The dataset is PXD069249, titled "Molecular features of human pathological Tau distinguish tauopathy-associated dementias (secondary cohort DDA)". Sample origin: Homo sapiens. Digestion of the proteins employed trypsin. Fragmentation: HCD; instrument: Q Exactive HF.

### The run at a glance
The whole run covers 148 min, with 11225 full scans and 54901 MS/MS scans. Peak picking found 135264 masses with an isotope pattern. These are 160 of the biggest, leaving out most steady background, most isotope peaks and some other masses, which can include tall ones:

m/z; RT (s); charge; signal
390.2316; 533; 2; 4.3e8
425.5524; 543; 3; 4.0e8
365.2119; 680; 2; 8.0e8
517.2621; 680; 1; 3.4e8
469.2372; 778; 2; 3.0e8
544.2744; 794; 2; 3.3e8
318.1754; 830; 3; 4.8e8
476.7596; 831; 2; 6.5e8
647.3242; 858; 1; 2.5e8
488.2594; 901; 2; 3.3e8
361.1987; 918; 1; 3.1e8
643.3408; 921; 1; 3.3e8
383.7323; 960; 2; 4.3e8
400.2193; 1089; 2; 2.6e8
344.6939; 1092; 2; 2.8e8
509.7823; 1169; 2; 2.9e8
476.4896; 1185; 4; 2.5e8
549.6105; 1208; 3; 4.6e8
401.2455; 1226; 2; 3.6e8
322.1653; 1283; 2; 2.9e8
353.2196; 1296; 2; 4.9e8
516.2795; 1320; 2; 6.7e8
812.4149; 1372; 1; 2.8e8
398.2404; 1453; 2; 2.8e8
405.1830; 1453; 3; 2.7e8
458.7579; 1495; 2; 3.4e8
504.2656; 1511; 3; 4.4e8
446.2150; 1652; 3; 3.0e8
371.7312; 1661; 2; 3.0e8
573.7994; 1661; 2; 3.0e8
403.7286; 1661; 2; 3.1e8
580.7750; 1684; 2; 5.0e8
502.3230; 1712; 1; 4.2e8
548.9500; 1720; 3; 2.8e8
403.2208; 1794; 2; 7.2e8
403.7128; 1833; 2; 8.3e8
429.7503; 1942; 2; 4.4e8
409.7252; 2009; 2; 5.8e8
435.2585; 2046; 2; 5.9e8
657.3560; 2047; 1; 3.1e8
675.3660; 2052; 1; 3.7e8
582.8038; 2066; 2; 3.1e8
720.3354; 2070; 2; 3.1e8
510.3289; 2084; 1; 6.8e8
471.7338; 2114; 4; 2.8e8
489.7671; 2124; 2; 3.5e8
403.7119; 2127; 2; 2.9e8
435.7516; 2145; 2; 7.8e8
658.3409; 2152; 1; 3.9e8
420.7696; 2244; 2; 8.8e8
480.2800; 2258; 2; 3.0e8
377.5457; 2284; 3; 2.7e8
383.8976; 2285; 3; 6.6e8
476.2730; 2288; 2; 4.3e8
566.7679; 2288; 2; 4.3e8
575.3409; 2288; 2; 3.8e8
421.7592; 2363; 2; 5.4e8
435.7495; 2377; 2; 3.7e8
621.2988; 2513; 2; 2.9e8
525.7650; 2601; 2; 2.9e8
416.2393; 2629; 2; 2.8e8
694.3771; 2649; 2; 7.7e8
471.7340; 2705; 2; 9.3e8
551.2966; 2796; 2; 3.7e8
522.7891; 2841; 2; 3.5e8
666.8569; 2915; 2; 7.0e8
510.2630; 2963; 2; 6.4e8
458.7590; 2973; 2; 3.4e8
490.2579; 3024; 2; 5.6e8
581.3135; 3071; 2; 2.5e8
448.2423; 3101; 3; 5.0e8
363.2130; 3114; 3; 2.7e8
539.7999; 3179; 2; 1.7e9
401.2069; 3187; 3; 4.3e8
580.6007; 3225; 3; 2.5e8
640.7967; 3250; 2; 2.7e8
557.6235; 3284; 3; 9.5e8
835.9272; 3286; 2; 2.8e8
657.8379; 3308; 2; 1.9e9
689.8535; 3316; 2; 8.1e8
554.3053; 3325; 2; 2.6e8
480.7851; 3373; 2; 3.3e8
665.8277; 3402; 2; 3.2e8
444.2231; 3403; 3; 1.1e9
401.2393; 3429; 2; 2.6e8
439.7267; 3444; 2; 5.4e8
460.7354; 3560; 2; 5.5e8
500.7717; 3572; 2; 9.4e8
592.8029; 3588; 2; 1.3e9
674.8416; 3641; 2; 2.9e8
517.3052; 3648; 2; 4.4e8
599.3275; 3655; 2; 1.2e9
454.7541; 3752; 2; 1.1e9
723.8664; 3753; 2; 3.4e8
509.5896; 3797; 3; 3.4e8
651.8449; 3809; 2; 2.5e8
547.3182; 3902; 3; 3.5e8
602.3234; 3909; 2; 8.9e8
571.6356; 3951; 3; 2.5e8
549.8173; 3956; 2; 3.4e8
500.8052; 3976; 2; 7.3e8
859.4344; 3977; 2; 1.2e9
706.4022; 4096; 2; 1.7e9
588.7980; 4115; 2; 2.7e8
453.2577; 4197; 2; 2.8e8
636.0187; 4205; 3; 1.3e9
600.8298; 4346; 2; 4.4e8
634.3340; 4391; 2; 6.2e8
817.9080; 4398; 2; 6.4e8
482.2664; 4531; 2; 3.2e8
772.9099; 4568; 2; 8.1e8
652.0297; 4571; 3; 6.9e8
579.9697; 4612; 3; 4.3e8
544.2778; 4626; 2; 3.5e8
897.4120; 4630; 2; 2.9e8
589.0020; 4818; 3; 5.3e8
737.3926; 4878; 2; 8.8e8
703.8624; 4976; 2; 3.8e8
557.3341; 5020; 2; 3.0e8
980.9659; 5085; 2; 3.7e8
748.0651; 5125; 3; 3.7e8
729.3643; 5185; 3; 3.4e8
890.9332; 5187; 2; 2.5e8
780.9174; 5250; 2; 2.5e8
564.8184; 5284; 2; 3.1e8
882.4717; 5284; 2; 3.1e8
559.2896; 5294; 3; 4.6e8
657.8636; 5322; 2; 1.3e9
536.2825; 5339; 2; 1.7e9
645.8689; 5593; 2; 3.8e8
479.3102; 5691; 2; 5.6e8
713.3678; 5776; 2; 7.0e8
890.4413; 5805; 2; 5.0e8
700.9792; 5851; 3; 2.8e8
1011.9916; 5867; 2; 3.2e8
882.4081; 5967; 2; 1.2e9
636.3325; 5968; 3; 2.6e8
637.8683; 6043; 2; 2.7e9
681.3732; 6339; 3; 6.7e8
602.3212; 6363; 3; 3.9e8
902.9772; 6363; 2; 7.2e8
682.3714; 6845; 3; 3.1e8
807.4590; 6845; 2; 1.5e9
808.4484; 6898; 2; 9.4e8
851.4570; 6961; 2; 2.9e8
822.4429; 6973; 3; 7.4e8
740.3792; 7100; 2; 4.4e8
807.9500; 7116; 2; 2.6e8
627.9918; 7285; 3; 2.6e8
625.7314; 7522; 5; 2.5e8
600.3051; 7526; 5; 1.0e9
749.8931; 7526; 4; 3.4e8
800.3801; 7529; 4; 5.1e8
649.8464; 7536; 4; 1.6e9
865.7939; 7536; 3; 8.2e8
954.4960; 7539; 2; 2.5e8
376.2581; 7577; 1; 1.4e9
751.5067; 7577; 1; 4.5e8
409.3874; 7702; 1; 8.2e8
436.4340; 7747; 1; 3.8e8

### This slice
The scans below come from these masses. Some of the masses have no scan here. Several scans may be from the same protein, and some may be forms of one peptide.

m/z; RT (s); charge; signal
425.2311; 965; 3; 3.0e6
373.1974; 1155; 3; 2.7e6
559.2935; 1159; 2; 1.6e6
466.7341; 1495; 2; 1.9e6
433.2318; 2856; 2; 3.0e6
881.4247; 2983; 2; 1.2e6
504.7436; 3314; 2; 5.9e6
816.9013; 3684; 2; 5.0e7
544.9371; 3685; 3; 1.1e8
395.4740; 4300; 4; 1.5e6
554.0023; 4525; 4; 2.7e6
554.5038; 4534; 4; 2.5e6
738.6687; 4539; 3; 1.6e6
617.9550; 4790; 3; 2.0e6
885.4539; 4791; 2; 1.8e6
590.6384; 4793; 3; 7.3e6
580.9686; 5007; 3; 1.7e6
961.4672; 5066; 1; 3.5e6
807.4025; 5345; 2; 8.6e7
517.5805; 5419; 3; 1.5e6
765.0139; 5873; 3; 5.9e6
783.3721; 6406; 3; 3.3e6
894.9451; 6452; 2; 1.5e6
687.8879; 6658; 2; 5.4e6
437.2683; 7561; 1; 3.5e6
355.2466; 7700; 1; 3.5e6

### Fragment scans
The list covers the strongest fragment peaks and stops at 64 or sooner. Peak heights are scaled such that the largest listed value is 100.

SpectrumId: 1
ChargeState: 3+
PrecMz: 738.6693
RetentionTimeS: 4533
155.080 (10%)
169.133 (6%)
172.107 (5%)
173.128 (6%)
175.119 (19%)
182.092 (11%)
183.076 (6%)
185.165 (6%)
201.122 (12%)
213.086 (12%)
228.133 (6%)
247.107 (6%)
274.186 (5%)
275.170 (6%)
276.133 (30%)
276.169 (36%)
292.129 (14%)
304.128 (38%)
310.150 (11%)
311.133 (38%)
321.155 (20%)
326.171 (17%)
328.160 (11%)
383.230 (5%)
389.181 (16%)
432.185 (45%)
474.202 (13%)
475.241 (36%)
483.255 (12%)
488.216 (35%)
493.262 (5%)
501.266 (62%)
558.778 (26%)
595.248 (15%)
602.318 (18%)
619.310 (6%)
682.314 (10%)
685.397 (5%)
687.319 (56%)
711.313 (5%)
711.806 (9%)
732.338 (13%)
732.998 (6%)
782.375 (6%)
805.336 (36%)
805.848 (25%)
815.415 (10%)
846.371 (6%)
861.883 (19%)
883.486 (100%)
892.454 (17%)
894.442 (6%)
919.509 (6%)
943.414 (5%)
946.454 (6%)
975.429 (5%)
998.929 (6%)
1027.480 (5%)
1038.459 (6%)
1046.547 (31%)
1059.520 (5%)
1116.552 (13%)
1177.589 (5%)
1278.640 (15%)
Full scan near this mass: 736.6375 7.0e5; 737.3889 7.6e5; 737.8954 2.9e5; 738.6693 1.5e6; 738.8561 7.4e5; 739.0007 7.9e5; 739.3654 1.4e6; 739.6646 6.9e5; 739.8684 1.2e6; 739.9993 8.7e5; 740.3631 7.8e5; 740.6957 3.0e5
Sequence: QAQYLGMSCDGPFKPDHYR as its M+1 isotope
Probability correct: 0.99
Other candidates: none close
Protein: Adenosylhomocysteinase (AHCY, P23526)
Labelled peaks: a2+ at 172.107 | y1+ at 175.119 | b2-H2O+ at 182.092 | b2-NH3+ at 183.076 | b3-H2O+ at 310.150 | b3-NH3+ at 311.133 | y2-NH3+ at 321.155 | b3+ at 328.160 | internal-LGMS at 389.181 | b4-NH3+ at 474.202 | y3+ at 475.241 | y9++ at 558.778 | y5+ at 687.319 | y12++ at 711.313 | p-H2O+++ at 732.338 | y14++ at 805.336 | y6+ at 815.415 | y15++ at 861.883 | y16++ at 943.414 | y17-NH3++ at 998.929 | y8+ at 1059.520 | y9+ at 1116.552

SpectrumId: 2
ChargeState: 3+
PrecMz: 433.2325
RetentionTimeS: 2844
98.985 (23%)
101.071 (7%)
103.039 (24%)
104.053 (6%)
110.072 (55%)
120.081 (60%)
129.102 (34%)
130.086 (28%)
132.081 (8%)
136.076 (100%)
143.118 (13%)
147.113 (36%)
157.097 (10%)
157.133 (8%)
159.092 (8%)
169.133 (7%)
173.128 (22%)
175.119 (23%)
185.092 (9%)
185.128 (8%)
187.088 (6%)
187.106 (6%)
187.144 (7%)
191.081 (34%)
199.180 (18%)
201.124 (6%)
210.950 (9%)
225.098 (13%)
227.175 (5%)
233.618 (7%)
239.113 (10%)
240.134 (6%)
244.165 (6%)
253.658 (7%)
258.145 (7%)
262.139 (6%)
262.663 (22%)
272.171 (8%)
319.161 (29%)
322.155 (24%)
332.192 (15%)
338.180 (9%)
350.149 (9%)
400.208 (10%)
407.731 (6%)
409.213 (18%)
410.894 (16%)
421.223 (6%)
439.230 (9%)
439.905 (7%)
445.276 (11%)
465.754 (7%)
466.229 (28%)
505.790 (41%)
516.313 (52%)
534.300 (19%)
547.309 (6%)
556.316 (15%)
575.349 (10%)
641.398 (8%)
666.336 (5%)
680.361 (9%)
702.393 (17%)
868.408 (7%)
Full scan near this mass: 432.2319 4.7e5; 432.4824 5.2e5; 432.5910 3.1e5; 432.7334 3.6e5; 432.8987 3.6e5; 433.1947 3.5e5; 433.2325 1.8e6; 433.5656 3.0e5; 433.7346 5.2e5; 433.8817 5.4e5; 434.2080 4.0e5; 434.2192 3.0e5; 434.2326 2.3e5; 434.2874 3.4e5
Sequence: unknown

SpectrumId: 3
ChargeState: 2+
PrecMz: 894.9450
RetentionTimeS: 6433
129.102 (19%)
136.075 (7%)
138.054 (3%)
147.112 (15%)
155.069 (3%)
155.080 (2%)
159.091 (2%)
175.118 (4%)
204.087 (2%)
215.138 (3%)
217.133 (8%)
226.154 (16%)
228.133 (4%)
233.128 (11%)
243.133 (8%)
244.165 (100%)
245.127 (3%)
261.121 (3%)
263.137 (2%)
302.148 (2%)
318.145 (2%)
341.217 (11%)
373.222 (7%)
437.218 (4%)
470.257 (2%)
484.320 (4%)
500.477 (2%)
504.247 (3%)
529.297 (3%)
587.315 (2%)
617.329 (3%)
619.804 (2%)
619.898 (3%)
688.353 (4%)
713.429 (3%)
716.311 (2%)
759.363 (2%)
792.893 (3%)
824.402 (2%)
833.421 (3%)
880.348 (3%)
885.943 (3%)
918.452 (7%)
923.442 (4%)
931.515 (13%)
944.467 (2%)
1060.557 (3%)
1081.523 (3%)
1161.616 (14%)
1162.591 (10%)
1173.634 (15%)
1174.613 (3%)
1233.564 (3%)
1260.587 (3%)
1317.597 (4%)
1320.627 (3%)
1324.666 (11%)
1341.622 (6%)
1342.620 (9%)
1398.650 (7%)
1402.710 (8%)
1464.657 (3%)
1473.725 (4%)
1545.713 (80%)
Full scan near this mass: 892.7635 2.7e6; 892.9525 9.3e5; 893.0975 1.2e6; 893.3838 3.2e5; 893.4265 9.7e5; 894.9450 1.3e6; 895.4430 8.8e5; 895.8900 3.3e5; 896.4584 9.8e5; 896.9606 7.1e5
Sequence: FGPYYTEPVIAGLDPK + a sodium ion in place of a proton (+21.982 Da) (site open)
Probability correct: 0.90
Other candidates: none close
Protein: Proteasome subunit beta type-3 (PSMB3, P49720)
Labelled peaks: y1-H2O+ at 129.102 | immonium Y at 136.075 | y1+ at 147.112 | internal-GP at 155.080 | y2-H2O+ at 226.154 | internal-PY-CO at 233.128 | y2+ at 244.165 | internal-PY at 261.121 | b3+ at 302.148 | internal-GPY at 318.145 | internal-VIAG at 341.217 | y5+ at 529.297 | y7+ at 713.429 | y14++ at 792.893 | b7+ at 880.348 | p-H2O++ at 885.943 | y10+ at 1060.557 | y11+ at 1161.616 | b11+ at 1260.587 | b12+ at 1317.597 | y12+ at 1324.666 | b14+ at 1545.713

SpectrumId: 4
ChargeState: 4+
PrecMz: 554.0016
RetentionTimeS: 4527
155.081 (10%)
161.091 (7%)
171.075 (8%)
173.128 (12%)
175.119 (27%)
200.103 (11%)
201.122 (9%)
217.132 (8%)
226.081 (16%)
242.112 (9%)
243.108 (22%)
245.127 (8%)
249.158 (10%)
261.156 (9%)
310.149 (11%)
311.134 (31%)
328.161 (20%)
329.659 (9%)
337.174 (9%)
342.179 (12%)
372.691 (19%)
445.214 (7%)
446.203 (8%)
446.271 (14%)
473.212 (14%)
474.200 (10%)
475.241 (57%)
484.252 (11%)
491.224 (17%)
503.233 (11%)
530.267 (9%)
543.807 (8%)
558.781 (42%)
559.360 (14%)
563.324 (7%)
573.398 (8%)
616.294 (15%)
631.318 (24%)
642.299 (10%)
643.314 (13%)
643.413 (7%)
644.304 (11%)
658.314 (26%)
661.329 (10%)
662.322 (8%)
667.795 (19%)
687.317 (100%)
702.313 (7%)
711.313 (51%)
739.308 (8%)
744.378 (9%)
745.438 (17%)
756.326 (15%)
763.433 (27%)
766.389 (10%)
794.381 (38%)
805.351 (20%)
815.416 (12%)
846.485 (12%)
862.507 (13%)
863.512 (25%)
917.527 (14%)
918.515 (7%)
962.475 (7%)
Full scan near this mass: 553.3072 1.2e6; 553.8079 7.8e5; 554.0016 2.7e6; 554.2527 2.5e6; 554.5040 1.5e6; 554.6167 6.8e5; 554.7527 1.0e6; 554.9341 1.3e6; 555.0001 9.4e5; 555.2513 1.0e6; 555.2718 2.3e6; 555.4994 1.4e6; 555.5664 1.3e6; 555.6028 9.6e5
Sequence: QAQYLGMSCDGPFKPDHYR
Probability correct: 0.99
Other candidates: none close
Protein: Adenosylhomocysteinase (AHCY, P23526)
Labelled peaks: internal-GP at 155.081 | y1+ at 175.119 | b2+ at 200.103 | internal-PF-CO at 217.132 | internal-PF at 245.127 | b3-H2O+ at 310.149 | b3-NH3+ at 311.134 | b3+ at 328.161 | b4-H2O+ at 473.212 | b4-NH3+ at 474.200 | y3+ at 475.241 | b4+ at 491.224 | y8++ at 530.267 | y9++ at 558.781 | y10++ at 616.294 | b6-H2O+ at 643.314 | b6-NH3+ at 644.304 | b6+ at 661.329 | y11++ at 667.795 | y5+ at 687.317 | y12-H2O++ at 702.313 | y12++ at 711.313 | y14++ at 805.351 | y6+ at 815.416 | y7+ at 962.475

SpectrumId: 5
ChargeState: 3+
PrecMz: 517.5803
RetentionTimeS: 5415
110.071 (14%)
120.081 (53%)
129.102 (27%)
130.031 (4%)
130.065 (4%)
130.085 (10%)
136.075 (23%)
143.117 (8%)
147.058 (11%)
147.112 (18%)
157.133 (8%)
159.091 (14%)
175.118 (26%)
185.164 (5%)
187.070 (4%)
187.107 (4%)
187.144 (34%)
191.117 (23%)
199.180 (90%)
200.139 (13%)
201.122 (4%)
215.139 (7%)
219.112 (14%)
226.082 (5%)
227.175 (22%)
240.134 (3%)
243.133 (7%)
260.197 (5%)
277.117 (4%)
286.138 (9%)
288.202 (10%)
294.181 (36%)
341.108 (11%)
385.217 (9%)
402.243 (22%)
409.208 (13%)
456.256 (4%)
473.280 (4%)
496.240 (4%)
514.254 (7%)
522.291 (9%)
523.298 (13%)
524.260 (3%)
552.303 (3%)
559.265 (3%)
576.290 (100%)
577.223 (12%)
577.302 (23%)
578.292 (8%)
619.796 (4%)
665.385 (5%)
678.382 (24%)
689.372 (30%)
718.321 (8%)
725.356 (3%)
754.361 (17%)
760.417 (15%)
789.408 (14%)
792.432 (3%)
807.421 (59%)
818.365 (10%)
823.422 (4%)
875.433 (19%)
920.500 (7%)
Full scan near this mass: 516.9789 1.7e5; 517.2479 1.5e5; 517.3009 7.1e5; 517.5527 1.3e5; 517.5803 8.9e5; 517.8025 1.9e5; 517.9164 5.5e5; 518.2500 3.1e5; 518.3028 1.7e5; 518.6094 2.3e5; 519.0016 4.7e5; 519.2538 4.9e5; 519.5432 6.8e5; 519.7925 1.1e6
Sequence: AFENDVDALC[+71.0371]NLR
Probability correct: 0.75
Other candidates: none close
Protein: Propionyl-CoA carboxylase beta chain, mitochondrial (PCCB, P05166), if the peptide is right
Labelled peaks: immonium F at 120.081 | y1+ at 175.118 | a2+ at 191.117 | b2+ at 219.112 | internal-VDA at 286.138 | y2+ at 288.202 | y3-NH3+ at 385.217 | y3+ at 402.243 | y4-NH3+ at 559.265 | y4+ at 576.290 | b5+ at 577.223 | y5+ at 689.372 | y6+ at 760.417 | y7+ at 875.433

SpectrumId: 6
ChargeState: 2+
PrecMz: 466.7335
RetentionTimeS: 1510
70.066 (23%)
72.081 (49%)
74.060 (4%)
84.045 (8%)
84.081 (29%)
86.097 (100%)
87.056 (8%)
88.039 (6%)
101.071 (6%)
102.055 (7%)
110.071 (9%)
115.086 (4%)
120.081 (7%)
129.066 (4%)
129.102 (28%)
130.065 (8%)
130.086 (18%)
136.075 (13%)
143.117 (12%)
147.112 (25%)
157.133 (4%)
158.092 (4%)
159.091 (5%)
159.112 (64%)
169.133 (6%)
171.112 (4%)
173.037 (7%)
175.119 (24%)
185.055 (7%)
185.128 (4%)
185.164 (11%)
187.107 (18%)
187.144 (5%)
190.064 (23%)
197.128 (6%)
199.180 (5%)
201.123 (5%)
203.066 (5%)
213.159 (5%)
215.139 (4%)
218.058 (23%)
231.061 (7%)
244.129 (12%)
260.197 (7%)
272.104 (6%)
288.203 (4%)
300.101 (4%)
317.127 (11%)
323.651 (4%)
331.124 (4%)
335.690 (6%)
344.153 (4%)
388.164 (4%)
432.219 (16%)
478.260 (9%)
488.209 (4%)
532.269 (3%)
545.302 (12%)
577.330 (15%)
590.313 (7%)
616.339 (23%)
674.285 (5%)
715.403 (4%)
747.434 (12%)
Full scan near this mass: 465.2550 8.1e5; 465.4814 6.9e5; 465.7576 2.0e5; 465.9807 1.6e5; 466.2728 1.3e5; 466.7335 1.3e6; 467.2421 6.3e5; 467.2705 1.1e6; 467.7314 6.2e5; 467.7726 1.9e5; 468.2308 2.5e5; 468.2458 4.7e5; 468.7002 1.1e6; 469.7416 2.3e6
Sequence: NCVAIAADR
Probability correct: 0.99
Other candidates: none close
Protein: Proteasome subunit beta type-3 (PSMB3, P49720)
Labelled peaks: immonium V at 72.081 | immonium L/I at 86.097 | a1+ at 87.056 | immonium D at 88.039 | y1-NH3+ at 158.092 | y1+ at 175.119 | a2+ at 190.064 | b2+ at 218.058 | b3-NH3+ at 300.101 | b3+ at 317.127 | y3-NH3+ at 344.153 | b4+ at 388.164 | y4+ at 432.219 | y5+ at 545.302 | y6+ at 616.339 | y7+ at 715.403
Probable co-eluting peptide: SVGIVTTTR, 2+, precursor 467.27. Ions: b2+ at 187.107 | b3+ at 244.129 | y4+ at 478.260 | y5+ at 577.330 | y7+ at 747.434

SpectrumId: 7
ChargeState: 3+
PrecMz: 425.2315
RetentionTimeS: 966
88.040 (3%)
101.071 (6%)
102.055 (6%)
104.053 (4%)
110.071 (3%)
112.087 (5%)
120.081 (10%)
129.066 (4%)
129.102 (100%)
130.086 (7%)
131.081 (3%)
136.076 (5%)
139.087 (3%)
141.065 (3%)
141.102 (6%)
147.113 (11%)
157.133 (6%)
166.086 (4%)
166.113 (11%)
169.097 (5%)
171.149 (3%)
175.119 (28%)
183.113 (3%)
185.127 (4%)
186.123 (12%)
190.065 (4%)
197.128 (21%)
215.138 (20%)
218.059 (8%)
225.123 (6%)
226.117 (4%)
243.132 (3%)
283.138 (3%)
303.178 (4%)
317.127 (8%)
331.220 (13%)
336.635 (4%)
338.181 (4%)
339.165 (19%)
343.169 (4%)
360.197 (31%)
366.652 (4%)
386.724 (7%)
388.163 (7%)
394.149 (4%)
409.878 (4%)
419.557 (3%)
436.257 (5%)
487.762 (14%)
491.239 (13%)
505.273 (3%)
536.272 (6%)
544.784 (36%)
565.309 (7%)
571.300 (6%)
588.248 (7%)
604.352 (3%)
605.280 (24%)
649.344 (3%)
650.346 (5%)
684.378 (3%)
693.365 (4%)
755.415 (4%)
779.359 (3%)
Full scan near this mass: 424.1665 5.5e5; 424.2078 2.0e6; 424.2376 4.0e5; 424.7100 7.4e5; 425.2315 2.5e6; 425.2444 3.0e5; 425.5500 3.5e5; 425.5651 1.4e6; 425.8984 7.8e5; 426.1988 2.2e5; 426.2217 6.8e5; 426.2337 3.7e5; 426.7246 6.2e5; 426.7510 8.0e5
Sequence: GKNCVAIAADRR
Probability correct: 0.99
Other candidates: none close
Protein: Proteasome subunit beta type-3 (PSMB3, P49720)
Labelled peaks: immonium D at 88.040 | immonium R-NH3 at 112.087 | y2++ at 166.113 | b2-NH3+ at 169.097 | y1+ at 175.119 | b2+ at 186.123 | b3-NH3+ at 283.138 | internal-NCV at 317.127 | y2+ at 331.220 | internal-ADR at 343.169 | y7++ at 386.724 | internal-NCVA at 388.163 | p-NH3+++ at 419.557 | y8++ at 436.257 | y9++ at 487.762 | y10-NH3++ at 536.272 | y10++ at 544.784 | y6-NH3+ at 684.378 | y7-NH3+ at 755.415

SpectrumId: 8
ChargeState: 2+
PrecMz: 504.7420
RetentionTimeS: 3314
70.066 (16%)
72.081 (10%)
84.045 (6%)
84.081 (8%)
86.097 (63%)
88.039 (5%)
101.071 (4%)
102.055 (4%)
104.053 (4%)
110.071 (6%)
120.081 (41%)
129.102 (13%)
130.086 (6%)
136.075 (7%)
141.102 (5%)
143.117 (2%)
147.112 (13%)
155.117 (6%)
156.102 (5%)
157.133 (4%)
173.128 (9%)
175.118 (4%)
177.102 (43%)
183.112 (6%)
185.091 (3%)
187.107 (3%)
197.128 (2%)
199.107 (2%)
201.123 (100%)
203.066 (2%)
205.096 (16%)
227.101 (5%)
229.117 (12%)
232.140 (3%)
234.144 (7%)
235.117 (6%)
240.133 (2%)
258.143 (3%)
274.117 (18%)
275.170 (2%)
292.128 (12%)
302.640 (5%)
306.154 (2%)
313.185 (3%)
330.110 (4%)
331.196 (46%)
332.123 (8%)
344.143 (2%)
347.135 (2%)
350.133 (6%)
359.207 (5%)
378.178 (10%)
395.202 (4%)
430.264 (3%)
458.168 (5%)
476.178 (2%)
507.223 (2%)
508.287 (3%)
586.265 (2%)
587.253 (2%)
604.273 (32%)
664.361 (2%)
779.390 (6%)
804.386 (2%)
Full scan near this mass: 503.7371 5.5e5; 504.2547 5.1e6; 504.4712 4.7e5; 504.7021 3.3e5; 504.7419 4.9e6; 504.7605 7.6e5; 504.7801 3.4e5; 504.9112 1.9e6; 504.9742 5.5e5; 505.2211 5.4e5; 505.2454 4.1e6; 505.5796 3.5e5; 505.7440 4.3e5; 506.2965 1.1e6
Sequence: GFSIPECQK
Probability correct: 0.90
Other candidates: none close
Protein: Citrate synthase, mitochondrial (CS, O75390)
Labelled peaks: immonium P at 70.066 | immonium E-H2O at 84.045 | immonium K-NH3 at 84.081 | immonium L/I at 86.097 | immonium Q at 101.071 | immonium E at 102.055 | immonium F at 120.081 | y1-H2O+ at 129.102 | y1-NH3+ at 130.086 | y1+ at 147.112 | internal-SI-CO at 173.128 | a2+ at 177.102 | internal-SI-H2O at 183.112 | internal-PE-CO at 199.107 | internal-SI at 201.123 | b2+ at 205.096 | internal-PE at 227.101 | y2-NH3+ at 258.143 | b3-H2O+ at 274.117 | y2+ at 275.170 | b3+ at 292.128 | y5++ at 302.640 | internal-PEC at 330.110 | y3+ at 378.178 | internal-PECQ at 458.168 | y4+ at 507.223 | y5-H2O+ at 586.265 | y5+ at 604.273 | y7+ at 804.386
Probable co-eluting peptide: DIDSFVPSK, 2+, precursor 504.25. Ions: b2+ at 229.117 | y2+ at 234.144 | y3+ at 331.196 | b3+ at 344.143 | y4+ at 430.264 | y6+ at 664.361 | y7+ at 779.390

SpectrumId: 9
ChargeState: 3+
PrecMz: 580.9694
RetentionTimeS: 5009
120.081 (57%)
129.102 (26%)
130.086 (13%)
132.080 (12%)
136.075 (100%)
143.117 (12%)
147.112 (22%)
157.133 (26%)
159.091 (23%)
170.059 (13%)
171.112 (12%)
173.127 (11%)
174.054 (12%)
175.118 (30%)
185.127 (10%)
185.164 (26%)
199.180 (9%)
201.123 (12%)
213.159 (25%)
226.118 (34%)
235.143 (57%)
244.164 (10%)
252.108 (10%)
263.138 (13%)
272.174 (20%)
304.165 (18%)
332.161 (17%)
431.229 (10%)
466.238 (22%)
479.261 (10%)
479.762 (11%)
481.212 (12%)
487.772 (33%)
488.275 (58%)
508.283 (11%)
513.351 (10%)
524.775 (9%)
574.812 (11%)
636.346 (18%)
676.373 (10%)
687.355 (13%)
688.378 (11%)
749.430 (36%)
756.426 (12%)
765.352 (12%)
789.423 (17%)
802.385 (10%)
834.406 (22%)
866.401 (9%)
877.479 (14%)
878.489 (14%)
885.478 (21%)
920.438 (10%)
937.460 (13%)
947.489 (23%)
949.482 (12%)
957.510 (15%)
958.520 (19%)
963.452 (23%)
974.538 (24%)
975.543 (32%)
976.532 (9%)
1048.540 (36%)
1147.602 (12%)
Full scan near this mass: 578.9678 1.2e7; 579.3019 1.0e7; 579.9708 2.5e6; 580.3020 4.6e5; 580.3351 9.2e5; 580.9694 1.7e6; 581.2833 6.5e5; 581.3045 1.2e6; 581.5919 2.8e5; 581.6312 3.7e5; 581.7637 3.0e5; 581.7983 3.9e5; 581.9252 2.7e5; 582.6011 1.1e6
Sequence: YVW[+31.9898]LVYEQDRPLK
Probability correct: 0.90
Other candidates: none close
Protein: Phosphatidylethanolamine-binding protein 1 (PEBP1, P30086)
Labelled peaks: y1-H2O+ at 129.102 | y1-NH3+ at 130.086 | immonium Y at 136.075 | y1+ at 147.112 | immonium W at 159.091 | a2+ at 235.143 | b2+ at 263.138 | internal-VW[+31.9898]L at 431.229 | b3+ at 481.212 | y4+ at 513.351 | y8++ at 524.775 | y6+ at 756.426 | y12++ at 789.423 | y7+ at 885.478 | y8+ at 1048.540 | y9+ at 1147.602

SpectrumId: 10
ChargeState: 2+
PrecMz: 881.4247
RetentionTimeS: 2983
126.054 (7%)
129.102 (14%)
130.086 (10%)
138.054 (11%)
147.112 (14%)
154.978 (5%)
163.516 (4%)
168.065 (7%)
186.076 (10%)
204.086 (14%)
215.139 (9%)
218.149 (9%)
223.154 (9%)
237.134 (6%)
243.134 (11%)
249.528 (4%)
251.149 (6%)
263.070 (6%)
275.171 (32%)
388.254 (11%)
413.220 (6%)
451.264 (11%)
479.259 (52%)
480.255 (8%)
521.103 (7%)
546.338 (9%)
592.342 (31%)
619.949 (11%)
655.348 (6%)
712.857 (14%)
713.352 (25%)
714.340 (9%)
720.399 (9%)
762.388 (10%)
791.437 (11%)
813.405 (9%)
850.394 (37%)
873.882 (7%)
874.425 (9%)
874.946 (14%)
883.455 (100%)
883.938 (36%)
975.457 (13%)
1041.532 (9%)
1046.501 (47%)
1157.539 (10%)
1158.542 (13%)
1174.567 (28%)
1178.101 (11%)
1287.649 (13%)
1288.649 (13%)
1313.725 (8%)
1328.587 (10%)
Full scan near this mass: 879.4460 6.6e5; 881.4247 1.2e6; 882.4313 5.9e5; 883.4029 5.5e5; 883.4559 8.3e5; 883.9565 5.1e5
Sequence: no reliable match

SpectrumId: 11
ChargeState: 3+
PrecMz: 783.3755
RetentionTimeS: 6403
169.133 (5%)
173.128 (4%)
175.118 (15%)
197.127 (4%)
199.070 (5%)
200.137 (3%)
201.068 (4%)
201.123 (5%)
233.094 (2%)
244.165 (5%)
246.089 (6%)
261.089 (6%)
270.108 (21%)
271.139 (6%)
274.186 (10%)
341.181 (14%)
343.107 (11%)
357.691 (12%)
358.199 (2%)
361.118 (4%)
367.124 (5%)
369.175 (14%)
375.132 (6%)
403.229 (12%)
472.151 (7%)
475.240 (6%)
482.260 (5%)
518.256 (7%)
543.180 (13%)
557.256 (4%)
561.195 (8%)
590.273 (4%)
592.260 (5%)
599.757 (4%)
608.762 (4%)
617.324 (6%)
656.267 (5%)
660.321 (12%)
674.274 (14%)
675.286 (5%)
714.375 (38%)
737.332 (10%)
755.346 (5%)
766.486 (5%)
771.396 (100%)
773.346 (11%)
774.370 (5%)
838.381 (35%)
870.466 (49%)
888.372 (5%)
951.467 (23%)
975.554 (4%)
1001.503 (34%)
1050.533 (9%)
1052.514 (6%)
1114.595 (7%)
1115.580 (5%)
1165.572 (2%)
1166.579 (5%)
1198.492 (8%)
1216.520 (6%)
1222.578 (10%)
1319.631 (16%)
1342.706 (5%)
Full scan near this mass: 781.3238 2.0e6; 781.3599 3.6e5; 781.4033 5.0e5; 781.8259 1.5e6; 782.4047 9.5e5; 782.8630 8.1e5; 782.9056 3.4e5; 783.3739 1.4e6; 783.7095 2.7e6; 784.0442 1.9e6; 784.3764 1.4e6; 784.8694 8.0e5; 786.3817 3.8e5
Sequence: unknown

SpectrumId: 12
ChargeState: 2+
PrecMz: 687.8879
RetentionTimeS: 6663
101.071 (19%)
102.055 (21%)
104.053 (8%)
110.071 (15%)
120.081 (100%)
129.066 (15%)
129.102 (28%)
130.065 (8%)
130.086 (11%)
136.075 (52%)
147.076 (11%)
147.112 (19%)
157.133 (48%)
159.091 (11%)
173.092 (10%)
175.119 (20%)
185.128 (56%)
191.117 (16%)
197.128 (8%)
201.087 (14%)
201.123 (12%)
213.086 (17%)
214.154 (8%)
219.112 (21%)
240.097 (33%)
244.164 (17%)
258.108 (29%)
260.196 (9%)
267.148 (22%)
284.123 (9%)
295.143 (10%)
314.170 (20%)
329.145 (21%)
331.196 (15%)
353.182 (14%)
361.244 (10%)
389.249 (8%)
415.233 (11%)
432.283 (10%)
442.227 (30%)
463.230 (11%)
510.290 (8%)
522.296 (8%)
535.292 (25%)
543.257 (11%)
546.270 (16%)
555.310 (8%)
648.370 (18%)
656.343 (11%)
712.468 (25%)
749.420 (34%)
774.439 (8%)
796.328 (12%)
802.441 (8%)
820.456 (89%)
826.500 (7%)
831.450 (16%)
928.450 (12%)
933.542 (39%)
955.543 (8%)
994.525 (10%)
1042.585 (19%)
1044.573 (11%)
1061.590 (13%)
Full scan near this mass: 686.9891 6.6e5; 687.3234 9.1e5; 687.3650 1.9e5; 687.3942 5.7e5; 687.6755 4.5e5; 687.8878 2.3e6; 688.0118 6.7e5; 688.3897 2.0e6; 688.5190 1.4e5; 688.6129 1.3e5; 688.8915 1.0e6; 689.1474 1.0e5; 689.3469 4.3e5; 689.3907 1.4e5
Sequence: LAEQIATLCATLK
Probability correct: 0.99
Other candidates: none close
Protein: Syntaxin-binding protein 1 (STXBP1, P61764)
Labelled peaks: immonium Q at 101.071 | immonium E at 102.055 | y1-H2O+ at 129.102 | y1-NH3+ at 130.086 | y1+ at 147.112 | a2+ at 157.133 | b2+ at 185.128 | y2+ at 260.196 | b3+ at 314.170 | internal-AEQ at 329.145 | y3+ at 361.244 | y4+ at 432.283 | b4+ at 442.227 | y10-H2O++ at 522.296 | y5+ at 535.292 | b5+ at 555.310 | y6+ at 648.370 | y7+ at 749.420 | y8-H2O+ at 802.441 | y8+ at 820.456 | y9+ at 933.542 | y10-NH3+ at 1044.573 | y10+ at 1061.590

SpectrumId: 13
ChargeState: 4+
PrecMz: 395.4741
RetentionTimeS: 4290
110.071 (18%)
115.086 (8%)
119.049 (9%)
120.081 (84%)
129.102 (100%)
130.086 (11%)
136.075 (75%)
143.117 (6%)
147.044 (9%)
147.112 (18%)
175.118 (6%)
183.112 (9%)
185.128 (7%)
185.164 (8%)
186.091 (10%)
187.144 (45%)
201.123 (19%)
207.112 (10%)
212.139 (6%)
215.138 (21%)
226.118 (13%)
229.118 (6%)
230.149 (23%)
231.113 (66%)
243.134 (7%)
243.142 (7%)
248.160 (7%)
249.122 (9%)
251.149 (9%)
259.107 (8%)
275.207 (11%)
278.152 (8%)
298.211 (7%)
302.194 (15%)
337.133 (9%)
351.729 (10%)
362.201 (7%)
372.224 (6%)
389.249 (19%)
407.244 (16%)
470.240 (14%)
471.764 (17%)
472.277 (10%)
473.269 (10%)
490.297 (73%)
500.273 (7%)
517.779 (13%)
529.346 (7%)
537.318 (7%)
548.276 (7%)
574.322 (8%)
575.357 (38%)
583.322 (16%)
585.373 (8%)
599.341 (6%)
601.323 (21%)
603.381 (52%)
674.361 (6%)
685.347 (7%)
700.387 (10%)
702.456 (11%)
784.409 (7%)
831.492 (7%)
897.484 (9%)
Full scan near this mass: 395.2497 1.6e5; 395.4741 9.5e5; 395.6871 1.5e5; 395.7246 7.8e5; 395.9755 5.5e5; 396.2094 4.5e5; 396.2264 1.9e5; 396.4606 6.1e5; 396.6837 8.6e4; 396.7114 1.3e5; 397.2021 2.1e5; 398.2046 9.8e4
Sequence: EFTKLEEVLTNKK
Probability correct: 0.99
Other candidates: none close
Protein: Glutathione S-transferase omega-1 (GSTO1, P78417)
Labelled peaks: immonium F at 120.081 | y1-H2O+ at 129.102 | y1-NH3+ at 130.086 | y1+ at 147.112 | a2+ at 249.122 | b2-H2O+ at 259.107 | y2+ at 275.207 | y5++ at 302.194 | y6++ at 351.729 | y3-NH3+ at 372.224 | y3+ at 389.249 | y7-H2O++ at 407.244 | y8-H2O++ at 471.764 | internal-TKLE at 472.277 | y4-NH3+ at 473.269 | y4+ at 490.297 | internal-KLEE at 500.273 | y9++ at 537.318 | y5-H2O+ at 585.373 | y5+ at 603.381 | y6+ at 702.456 | y7+ at 831.492

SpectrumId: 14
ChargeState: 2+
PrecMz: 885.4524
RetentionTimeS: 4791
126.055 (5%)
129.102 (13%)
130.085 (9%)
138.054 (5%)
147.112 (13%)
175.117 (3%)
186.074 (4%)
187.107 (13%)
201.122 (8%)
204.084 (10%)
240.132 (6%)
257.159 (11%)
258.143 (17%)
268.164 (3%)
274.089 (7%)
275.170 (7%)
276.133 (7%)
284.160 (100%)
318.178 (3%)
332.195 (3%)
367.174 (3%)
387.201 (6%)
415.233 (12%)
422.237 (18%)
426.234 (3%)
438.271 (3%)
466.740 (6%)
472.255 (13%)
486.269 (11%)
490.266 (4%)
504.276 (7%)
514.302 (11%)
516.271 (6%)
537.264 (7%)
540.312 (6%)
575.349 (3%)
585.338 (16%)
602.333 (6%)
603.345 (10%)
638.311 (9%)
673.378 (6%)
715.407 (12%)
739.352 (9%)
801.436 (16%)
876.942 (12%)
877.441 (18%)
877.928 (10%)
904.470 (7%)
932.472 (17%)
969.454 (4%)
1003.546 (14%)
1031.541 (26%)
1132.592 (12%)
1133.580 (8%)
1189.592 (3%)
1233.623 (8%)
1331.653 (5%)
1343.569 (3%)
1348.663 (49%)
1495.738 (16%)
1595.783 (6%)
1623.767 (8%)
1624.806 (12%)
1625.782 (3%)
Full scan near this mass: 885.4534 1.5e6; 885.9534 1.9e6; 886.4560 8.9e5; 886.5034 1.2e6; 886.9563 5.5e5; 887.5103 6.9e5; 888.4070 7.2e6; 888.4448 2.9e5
Sequence: RFGIQAQMVTTDFQK
Probability correct: 0.99
Other candidates: none close
Protein: Proteasome subunit beta type-3 (PSMB3, P49720)
Labelled peaks: y1-H2O+ at 129.102 | y1-NH3+ at 130.085 | y1+ at 147.112 | internal-VT at 201.122 | y2-H2O+ at 257.159 | y2-NH3+ at 258.143 | y2+ at 275.170 | internal-FQ at 276.133 | internal-FGI at 318.178 | y3+ at 422.237 | b8++ at 466.740 | b9++ at 516.271 | y4+ at 537.264 | b5+ at 602.333 | y5+ at 638.311 | b6+ at 673.378 | y6+ at 739.352 | b7+ at 801.436 | p-NH3++ at 876.942 | p-NH3++ 13C at 877.441 | b8+ at 932.472 | y8+ at 969.454 | a9+ at 1003.546 | b9+ at 1031.541 | b10+ at 1132.592 | b11+ at 1233.623 | b12-NH3+ at 1331.653 | b12+ at 1348.663 | b13+ at 1495.738 | y14-H2O+ at 1595.783 | b14+ at 1623.767

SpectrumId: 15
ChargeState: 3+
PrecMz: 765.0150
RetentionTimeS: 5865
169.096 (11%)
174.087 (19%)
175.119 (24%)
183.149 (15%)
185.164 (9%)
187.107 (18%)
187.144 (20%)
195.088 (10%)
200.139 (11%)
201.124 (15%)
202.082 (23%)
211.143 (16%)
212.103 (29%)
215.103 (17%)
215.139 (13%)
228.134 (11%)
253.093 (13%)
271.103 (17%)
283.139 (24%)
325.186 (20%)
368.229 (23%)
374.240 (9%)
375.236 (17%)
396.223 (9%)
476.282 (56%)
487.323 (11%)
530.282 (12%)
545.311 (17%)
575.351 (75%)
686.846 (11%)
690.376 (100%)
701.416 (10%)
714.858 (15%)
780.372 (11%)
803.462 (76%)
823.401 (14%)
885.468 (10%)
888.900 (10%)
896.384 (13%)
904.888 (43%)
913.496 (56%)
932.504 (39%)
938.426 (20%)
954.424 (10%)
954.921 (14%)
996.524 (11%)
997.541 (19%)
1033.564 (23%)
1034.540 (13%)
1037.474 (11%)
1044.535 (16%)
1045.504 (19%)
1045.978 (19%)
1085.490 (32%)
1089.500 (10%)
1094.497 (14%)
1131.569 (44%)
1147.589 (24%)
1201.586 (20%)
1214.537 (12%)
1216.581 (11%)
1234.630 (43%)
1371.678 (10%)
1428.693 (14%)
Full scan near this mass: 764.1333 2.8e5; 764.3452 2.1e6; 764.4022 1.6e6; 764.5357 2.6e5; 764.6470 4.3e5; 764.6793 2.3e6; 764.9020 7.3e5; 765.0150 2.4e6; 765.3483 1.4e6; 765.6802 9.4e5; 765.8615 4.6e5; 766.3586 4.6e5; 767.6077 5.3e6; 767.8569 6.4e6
Sequence: NSCIVCNMGHSNTEIDVTSLR
Probability correct: 0.99
Other candidates: none close
Protein: S-adenosylhomocysteine hydrolase-like protein 1 (AHCYL1, O43865)
Labelled peaks: a2+ at 174.087 | y1+ at 175.119 | internal-DV-CO at 187.107 | internal-GH at 195.088 | internal-VT at 201.124 | b2+ at 202.082 | internal-DV at 215.103 | y3+ at 375.236 | y4+ at 476.282 | y5+ at 575.351 | y6+ at 690.376 | y13++ at 714.858 | y14++ at 780.372 | y7+ at 803.462 | y16++ at 888.900 | y8+ at 932.504 | y17++ at 938.426 | y9+ at 1033.564 | y19-H2O++ at 1037.474 | y10+ at 1147.589 | y11+ at 1234.630 | y12+ at 1371.678 | y13+ at 1428.693

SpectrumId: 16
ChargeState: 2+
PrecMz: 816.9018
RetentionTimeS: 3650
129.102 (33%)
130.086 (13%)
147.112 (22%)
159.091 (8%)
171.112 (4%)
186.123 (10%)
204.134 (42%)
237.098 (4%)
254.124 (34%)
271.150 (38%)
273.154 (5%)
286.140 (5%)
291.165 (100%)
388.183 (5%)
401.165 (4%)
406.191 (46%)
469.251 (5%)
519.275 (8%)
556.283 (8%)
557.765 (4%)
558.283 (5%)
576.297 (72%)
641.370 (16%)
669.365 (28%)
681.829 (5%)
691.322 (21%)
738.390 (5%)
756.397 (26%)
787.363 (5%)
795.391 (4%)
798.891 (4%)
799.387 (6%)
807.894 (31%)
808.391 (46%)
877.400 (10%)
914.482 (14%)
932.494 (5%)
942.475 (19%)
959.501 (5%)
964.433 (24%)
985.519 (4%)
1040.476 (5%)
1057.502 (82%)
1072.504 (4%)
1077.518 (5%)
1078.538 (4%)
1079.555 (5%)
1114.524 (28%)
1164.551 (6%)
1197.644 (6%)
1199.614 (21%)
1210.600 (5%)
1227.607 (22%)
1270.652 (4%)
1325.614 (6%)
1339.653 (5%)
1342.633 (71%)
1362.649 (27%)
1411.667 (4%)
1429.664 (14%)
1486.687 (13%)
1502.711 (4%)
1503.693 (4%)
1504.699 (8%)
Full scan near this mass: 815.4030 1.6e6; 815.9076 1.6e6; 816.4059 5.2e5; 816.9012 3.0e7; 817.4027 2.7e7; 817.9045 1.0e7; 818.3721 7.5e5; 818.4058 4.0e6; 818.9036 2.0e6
Sequence: NRPTSISWDGLDSGK
Probability correct: 0.99
Other candidates: none close
Protein: Phosphatidylethanolamine-binding protein 1 (PEBP1, P30086)
Labelled peaks: y1-H2O+ at 129.102 | y1-NH3+ at 130.086 | y1+ at 147.112 | immonium W at 159.091 | internal-GL at 171.112 | y2-H2O+ at 186.123 | y2+ at 204.134 | b2-NH3+ at 254.124 | b2+ at 271.150 | y3-H2O+ at 273.154 | internal-PTS at 286.140 | y3+ at 291.165 | y4-H2O+ at 388.183 | internal-DGLD at 401.165 | y4+ at 406.191 | b4+ at 469.251 | y5+ at 519.275 | b5+ at 556.283 | b10++ at 557.765 | y6-H2O+ at 558.283 | y6+ at 576.297 | a6+ at 641.370 | b6+ at 669.365 | y13++ at 681.829 | y7+ at 691.322 | b7-H2O+ at 738.390 | b7+ at 756.397 | p-H2O++ at 807.894 | p-NH3++ at 808.391 | y8+ at 877.400 | a8+ at 914.482 | b8+ at 942.475 | y9+ at 964.433 | b9-NH3+ at 1040.476 | b9+ at 1057.502 | y10+ at 1077.518 | b10+ at 1114.524 | y11+ at 1164.551 | a11+ at 1199.614 | b11+ at 1227.607 | b12-NH3+ at 1325.614 | b12+ at 1342.633 | y13+ at 1362.649 | b13-H2O+ at 1411.667 | b13+ at 1429.664 | b14+ at 1486.687

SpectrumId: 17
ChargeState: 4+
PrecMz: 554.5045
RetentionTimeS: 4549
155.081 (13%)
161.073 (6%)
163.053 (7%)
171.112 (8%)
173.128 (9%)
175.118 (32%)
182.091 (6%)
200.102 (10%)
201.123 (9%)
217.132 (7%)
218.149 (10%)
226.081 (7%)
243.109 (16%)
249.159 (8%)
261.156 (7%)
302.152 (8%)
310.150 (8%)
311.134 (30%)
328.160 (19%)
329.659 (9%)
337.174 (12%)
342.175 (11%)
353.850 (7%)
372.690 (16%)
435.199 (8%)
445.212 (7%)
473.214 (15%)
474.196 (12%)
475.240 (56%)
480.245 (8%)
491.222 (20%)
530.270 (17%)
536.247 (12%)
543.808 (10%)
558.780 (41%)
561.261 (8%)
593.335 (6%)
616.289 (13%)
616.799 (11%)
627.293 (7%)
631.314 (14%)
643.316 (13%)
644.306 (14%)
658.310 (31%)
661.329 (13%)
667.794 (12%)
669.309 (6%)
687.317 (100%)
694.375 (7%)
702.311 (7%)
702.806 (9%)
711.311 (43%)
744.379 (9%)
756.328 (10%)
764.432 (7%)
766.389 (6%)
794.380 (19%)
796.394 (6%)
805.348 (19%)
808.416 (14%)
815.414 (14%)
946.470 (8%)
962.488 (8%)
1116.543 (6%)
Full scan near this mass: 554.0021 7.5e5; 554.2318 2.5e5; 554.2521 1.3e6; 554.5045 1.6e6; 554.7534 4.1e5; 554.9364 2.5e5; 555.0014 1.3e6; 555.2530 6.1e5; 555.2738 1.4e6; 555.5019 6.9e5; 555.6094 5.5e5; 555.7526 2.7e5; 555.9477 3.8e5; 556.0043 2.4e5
Sequence: QAQYLGMSCDGPFKPDHYR as its M+2 isotope
Probability correct: 0.99
Other candidates: none close
Protein: Adenosylhomocysteinase (AHCY, P23526)
Labelled peaks: internal-GP at 155.081 | internal-LG at 171.112 | y1+ at 175.118 | b2-H2O+ at 182.091 | b2+ at 200.102 | internal-LGM at 302.152 | b3-H2O+ at 310.150 | b3-NH3+ at 311.134 | b3+ at 328.160 | y8+++ at 353.850 | b4-H2O+ at 473.214 | b4-NH3+ at 474.196 | y3+ at 475.240 | b4+ at 491.222 | y8++ at 530.270 | y9++ at 558.780 | y10++ at 616.289 | b6-H2O+ at 643.316 | b6-NH3+ at 644.306 | b6+ at 661.329 | y11++ at 667.794 | y5-H2O+ at 669.309 | y5+ at 687.317 | y12-H2O++ at 702.311 | y12-NH3++ at 702.806 | y12++ at 711.311 | y14++ at 805.348 | y6+ at 815.414 | y7+ at 962.488 | y9+ at 1116.543

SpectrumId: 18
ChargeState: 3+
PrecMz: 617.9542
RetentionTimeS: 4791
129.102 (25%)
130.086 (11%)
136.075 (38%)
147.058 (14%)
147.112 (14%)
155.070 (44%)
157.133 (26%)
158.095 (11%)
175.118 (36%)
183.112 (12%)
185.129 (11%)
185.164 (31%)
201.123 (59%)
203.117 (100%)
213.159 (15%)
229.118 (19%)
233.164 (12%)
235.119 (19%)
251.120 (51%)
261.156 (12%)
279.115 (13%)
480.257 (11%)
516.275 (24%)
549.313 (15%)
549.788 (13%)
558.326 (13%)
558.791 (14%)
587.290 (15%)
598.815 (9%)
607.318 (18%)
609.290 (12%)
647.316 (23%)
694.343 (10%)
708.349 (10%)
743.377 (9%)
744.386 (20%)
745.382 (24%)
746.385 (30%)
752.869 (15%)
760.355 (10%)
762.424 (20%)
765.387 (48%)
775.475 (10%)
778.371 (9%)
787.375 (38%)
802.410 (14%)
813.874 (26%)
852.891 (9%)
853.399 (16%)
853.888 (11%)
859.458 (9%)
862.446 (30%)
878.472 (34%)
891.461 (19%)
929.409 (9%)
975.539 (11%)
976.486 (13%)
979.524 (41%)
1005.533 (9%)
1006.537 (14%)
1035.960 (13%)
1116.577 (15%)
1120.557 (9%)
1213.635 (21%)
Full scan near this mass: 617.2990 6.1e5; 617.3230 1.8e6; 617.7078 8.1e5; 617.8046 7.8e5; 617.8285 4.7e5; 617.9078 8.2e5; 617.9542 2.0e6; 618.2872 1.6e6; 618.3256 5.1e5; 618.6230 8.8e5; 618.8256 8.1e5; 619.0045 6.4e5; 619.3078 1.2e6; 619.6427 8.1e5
Sequence: FMADC[+71.0371]PHTIGVEFGTR
Probability correct: 0.90
Other candidates: none close
Protein: Ras-related protein Rab-14 (RAB14, P61106)
Labelled peaks: y1-NH3+ at 158.095 | y1+ at 175.118 | a2+ at 251.120 | b2+ at 279.115 | y4+ at 480.257 | y10-H2O++ at 549.788 | y10++ at 558.791 | y11-NH3++ at 598.815 | y11++ at 607.318 | y5+ at 609.290 | y12++ at 694.343 | y7+ at 765.387 | y14-H2O++ at 778.371 | y14++ at 787.375 | y15++ at 852.891 | y15++ 13C at 853.399 | y8+ at 878.472 | y9+ at 979.524 | y10+ at 1116.577 | y11+ at 1213.635

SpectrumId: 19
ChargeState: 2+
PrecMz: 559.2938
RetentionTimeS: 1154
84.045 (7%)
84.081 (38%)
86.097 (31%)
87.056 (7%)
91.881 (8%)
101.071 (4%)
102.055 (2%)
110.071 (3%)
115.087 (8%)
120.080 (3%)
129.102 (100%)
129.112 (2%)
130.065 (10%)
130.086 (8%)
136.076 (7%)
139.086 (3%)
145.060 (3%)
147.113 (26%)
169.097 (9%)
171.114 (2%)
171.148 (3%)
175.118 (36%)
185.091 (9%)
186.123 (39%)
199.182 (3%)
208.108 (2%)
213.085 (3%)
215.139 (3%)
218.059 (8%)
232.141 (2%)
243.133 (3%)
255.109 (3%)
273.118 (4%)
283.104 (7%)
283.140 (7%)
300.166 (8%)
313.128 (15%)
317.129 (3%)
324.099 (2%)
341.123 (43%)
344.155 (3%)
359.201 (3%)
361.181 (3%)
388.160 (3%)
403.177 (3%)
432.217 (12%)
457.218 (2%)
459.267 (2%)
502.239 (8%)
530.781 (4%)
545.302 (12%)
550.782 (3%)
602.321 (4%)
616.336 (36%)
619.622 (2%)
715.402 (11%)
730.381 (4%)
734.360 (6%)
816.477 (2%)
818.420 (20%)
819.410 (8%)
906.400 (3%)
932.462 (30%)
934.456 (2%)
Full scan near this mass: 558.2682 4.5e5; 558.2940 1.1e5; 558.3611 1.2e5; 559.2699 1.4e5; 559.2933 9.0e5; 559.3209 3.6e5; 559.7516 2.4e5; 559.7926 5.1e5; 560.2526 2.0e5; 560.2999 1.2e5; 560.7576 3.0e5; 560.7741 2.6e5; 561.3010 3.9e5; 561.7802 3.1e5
Relative to scan 6, the neutral mass is about 185.12 Da heavier. Recurring here: scan 6's y1+, y4+, y5+, y6+ and y7+. Moved by the same mass: scan 6's b2+ to 403.177 (b4+ here), b3+ to 502.239 (b5+ here).
Sequence: GKNCVAIAADR
Probability correct: 0.99
Other candidates: none close
Protein: Proteasome subunit beta type-3 (PSMB3, P49720)
Labelled peaks: immonium K-NH3 at 84.081 | immonium L/I at 86.097 | immonium N at 87.056 | immonium R at 129.112 | b2-NH3+ at 169.097 | internal-VA at 171.114 | y1+ at 175.118 | b2+ at 186.123 | internal-NC at 218.059 | y2-NH3+ at 273.118 | b3-NH3+ at 283.140 | b3+ at 300.166 | internal-NCV at 317.129 | y3-NH3+ at 344.155 | y3+ at 361.181 | b4+ at 403.177 | y4+ at 432.217 | b5+ at 502.239 | y10++ at 530.781 | y5+ at 545.302 | p-NH3++ at 550.782 | y6+ at 616.336 | y7+ at 715.402 | y8+ at 818.420 | y9+ at 932.462

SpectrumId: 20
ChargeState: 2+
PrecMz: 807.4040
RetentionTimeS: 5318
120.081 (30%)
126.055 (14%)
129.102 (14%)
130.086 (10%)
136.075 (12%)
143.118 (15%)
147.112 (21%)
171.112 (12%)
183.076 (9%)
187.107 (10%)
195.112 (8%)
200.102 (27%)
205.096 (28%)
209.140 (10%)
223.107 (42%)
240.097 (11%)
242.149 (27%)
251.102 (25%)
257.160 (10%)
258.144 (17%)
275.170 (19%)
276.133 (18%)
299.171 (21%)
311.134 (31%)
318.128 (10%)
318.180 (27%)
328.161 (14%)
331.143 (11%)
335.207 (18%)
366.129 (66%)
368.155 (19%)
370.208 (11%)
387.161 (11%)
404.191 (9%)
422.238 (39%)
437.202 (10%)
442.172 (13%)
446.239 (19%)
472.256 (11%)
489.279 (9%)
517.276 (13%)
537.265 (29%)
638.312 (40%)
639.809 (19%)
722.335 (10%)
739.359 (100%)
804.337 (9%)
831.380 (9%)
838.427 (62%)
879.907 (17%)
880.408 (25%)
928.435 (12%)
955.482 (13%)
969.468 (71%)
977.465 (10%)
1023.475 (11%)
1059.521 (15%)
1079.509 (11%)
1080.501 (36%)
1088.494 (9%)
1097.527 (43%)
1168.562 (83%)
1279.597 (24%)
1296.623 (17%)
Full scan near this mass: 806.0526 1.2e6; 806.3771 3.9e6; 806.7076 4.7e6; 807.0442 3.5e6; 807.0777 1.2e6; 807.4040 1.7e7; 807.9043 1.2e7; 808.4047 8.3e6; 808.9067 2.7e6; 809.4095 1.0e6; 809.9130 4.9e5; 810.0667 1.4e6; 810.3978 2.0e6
Relative to scan 14, the neutral mass is about 156.10 Da lighter. Shared peaks include scan 14's y1+, y2+, y3+, y4+, y5+, y6+ and y8+. Moved by the same mass: scan 14's b5+ to 446.239 (b4+ here), b6+ to 517.276 (b5+ here).
Sequence: FGIQAQMVTTDFQK
Probability correct: 0.99
Other candidates: none close
Protein: Proteasome subunit beta type-3 (PSMB3, P49720)
Labelled peaks: immonium F at 120.081 | y1-H2O+ at 129.102 | y1-NH3+ at 130.086 | internal-GI-CO at 143.118 | y1+ at 147.112 | internal-GI at 171.112 | internal-QA at 200.102 | b2+ at 205.096 | internal-IQ at 242.149 | y2-H2O+ at 257.160 | y2-NH3+ at 258.144 | y2+ at 275.170 | internal-FQ at 276.133 | internal-GIQ at 299.171 | internal-TTD at 318.128 | b3+ at 318.180 | internal-QAQ at 328.161 | internal-AQM at 331.143 | internal-GIQA at 370.208 | y3+ at 422.238 | b4+ at 446.239 | a5+ at 489.279 | b5+ at 517.276 | y4+ at 537.265 | y5+ at 638.312 | y11-H2O++ at 639.809 | y6-NH3+ at 722.335 | y6+ at 739.359 | y7+ at 838.427 | y8+ at 969.468 | b10-H2O+ at 1059.521 | y9-H2O+ at 1079.509 | y9-NH3+ at 1080.501 | y9+ at 1097.527 | y10+ at 1168.562 | y11-NH3+ at 1279.597 | y11+ at 1296.623

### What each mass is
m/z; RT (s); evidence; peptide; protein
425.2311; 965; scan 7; GKNCVAIAADRR; PSMB3
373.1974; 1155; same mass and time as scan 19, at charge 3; GKNCVAIAADR; PSMB3
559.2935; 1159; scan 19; GKNCVAIAADR; PSMB3
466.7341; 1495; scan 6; NCVAIAADR; PSMB3
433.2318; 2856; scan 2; not assigned; -
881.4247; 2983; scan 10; not assigned; -
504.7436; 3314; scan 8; GFSIPECQK; CS
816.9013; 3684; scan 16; NRPTSISWDGLDSGK; PEBP1
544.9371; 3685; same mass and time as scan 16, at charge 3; NRPTSISWDGLDSGK; PEBP1
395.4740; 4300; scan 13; EFTKLEEVLTNKK; GSTO1
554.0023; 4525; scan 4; QAQYLGMSCDGPFKPDHYR; AHCY
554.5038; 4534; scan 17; QAQYLGMSCDGPFKPDHYR as its M+2 isotope; AHCY
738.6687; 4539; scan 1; QAQYLGMSCDGPFKPDHYR as its M+1 isotope; AHCY
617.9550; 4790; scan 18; FMADC[+71.0371]PHTIGVEFGTR; RAB14
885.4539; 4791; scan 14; RFGIQAQMVTTDFQK; PSMB3
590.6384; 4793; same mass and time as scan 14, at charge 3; RFGIQAQMVTTDFQK; PSMB3
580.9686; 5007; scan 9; YVW[+31.9898]LVYEQDRPLK; PEBP1
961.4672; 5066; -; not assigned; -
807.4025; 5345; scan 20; FGIQAQMVTTDFQK; PSMB3
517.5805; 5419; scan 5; AFENDVDALC[+71.0371]NLR (uncertain); PCCB, if the peptide is right
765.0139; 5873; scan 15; NSCIVCNMGHSNTEIDVTSLR; AHCYL1
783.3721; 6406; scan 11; not assigned; -
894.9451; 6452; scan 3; FGPYYTEPVIAGLDPK plus a sodium ion in place of a proton (+21.982 Da), site not determined; PSMB3
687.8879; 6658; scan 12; LAEQIATLCATLK; STXBP1
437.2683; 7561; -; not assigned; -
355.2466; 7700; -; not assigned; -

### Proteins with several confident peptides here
- Scans 3, 6, 7, 14, 19 and 20: 6 peptides of Proteasome subunit beta type-3 (PSMB3, P49720). These scans cover residues 16-41 and 100-115 of its 205 residues.
- Scans 9 and 16: 2 peptides of Phosphatidylethanolamine-binding protein 1 (PEBP1, P30086). These scans cover residues 48-62 and 120-132 of its 187 residues.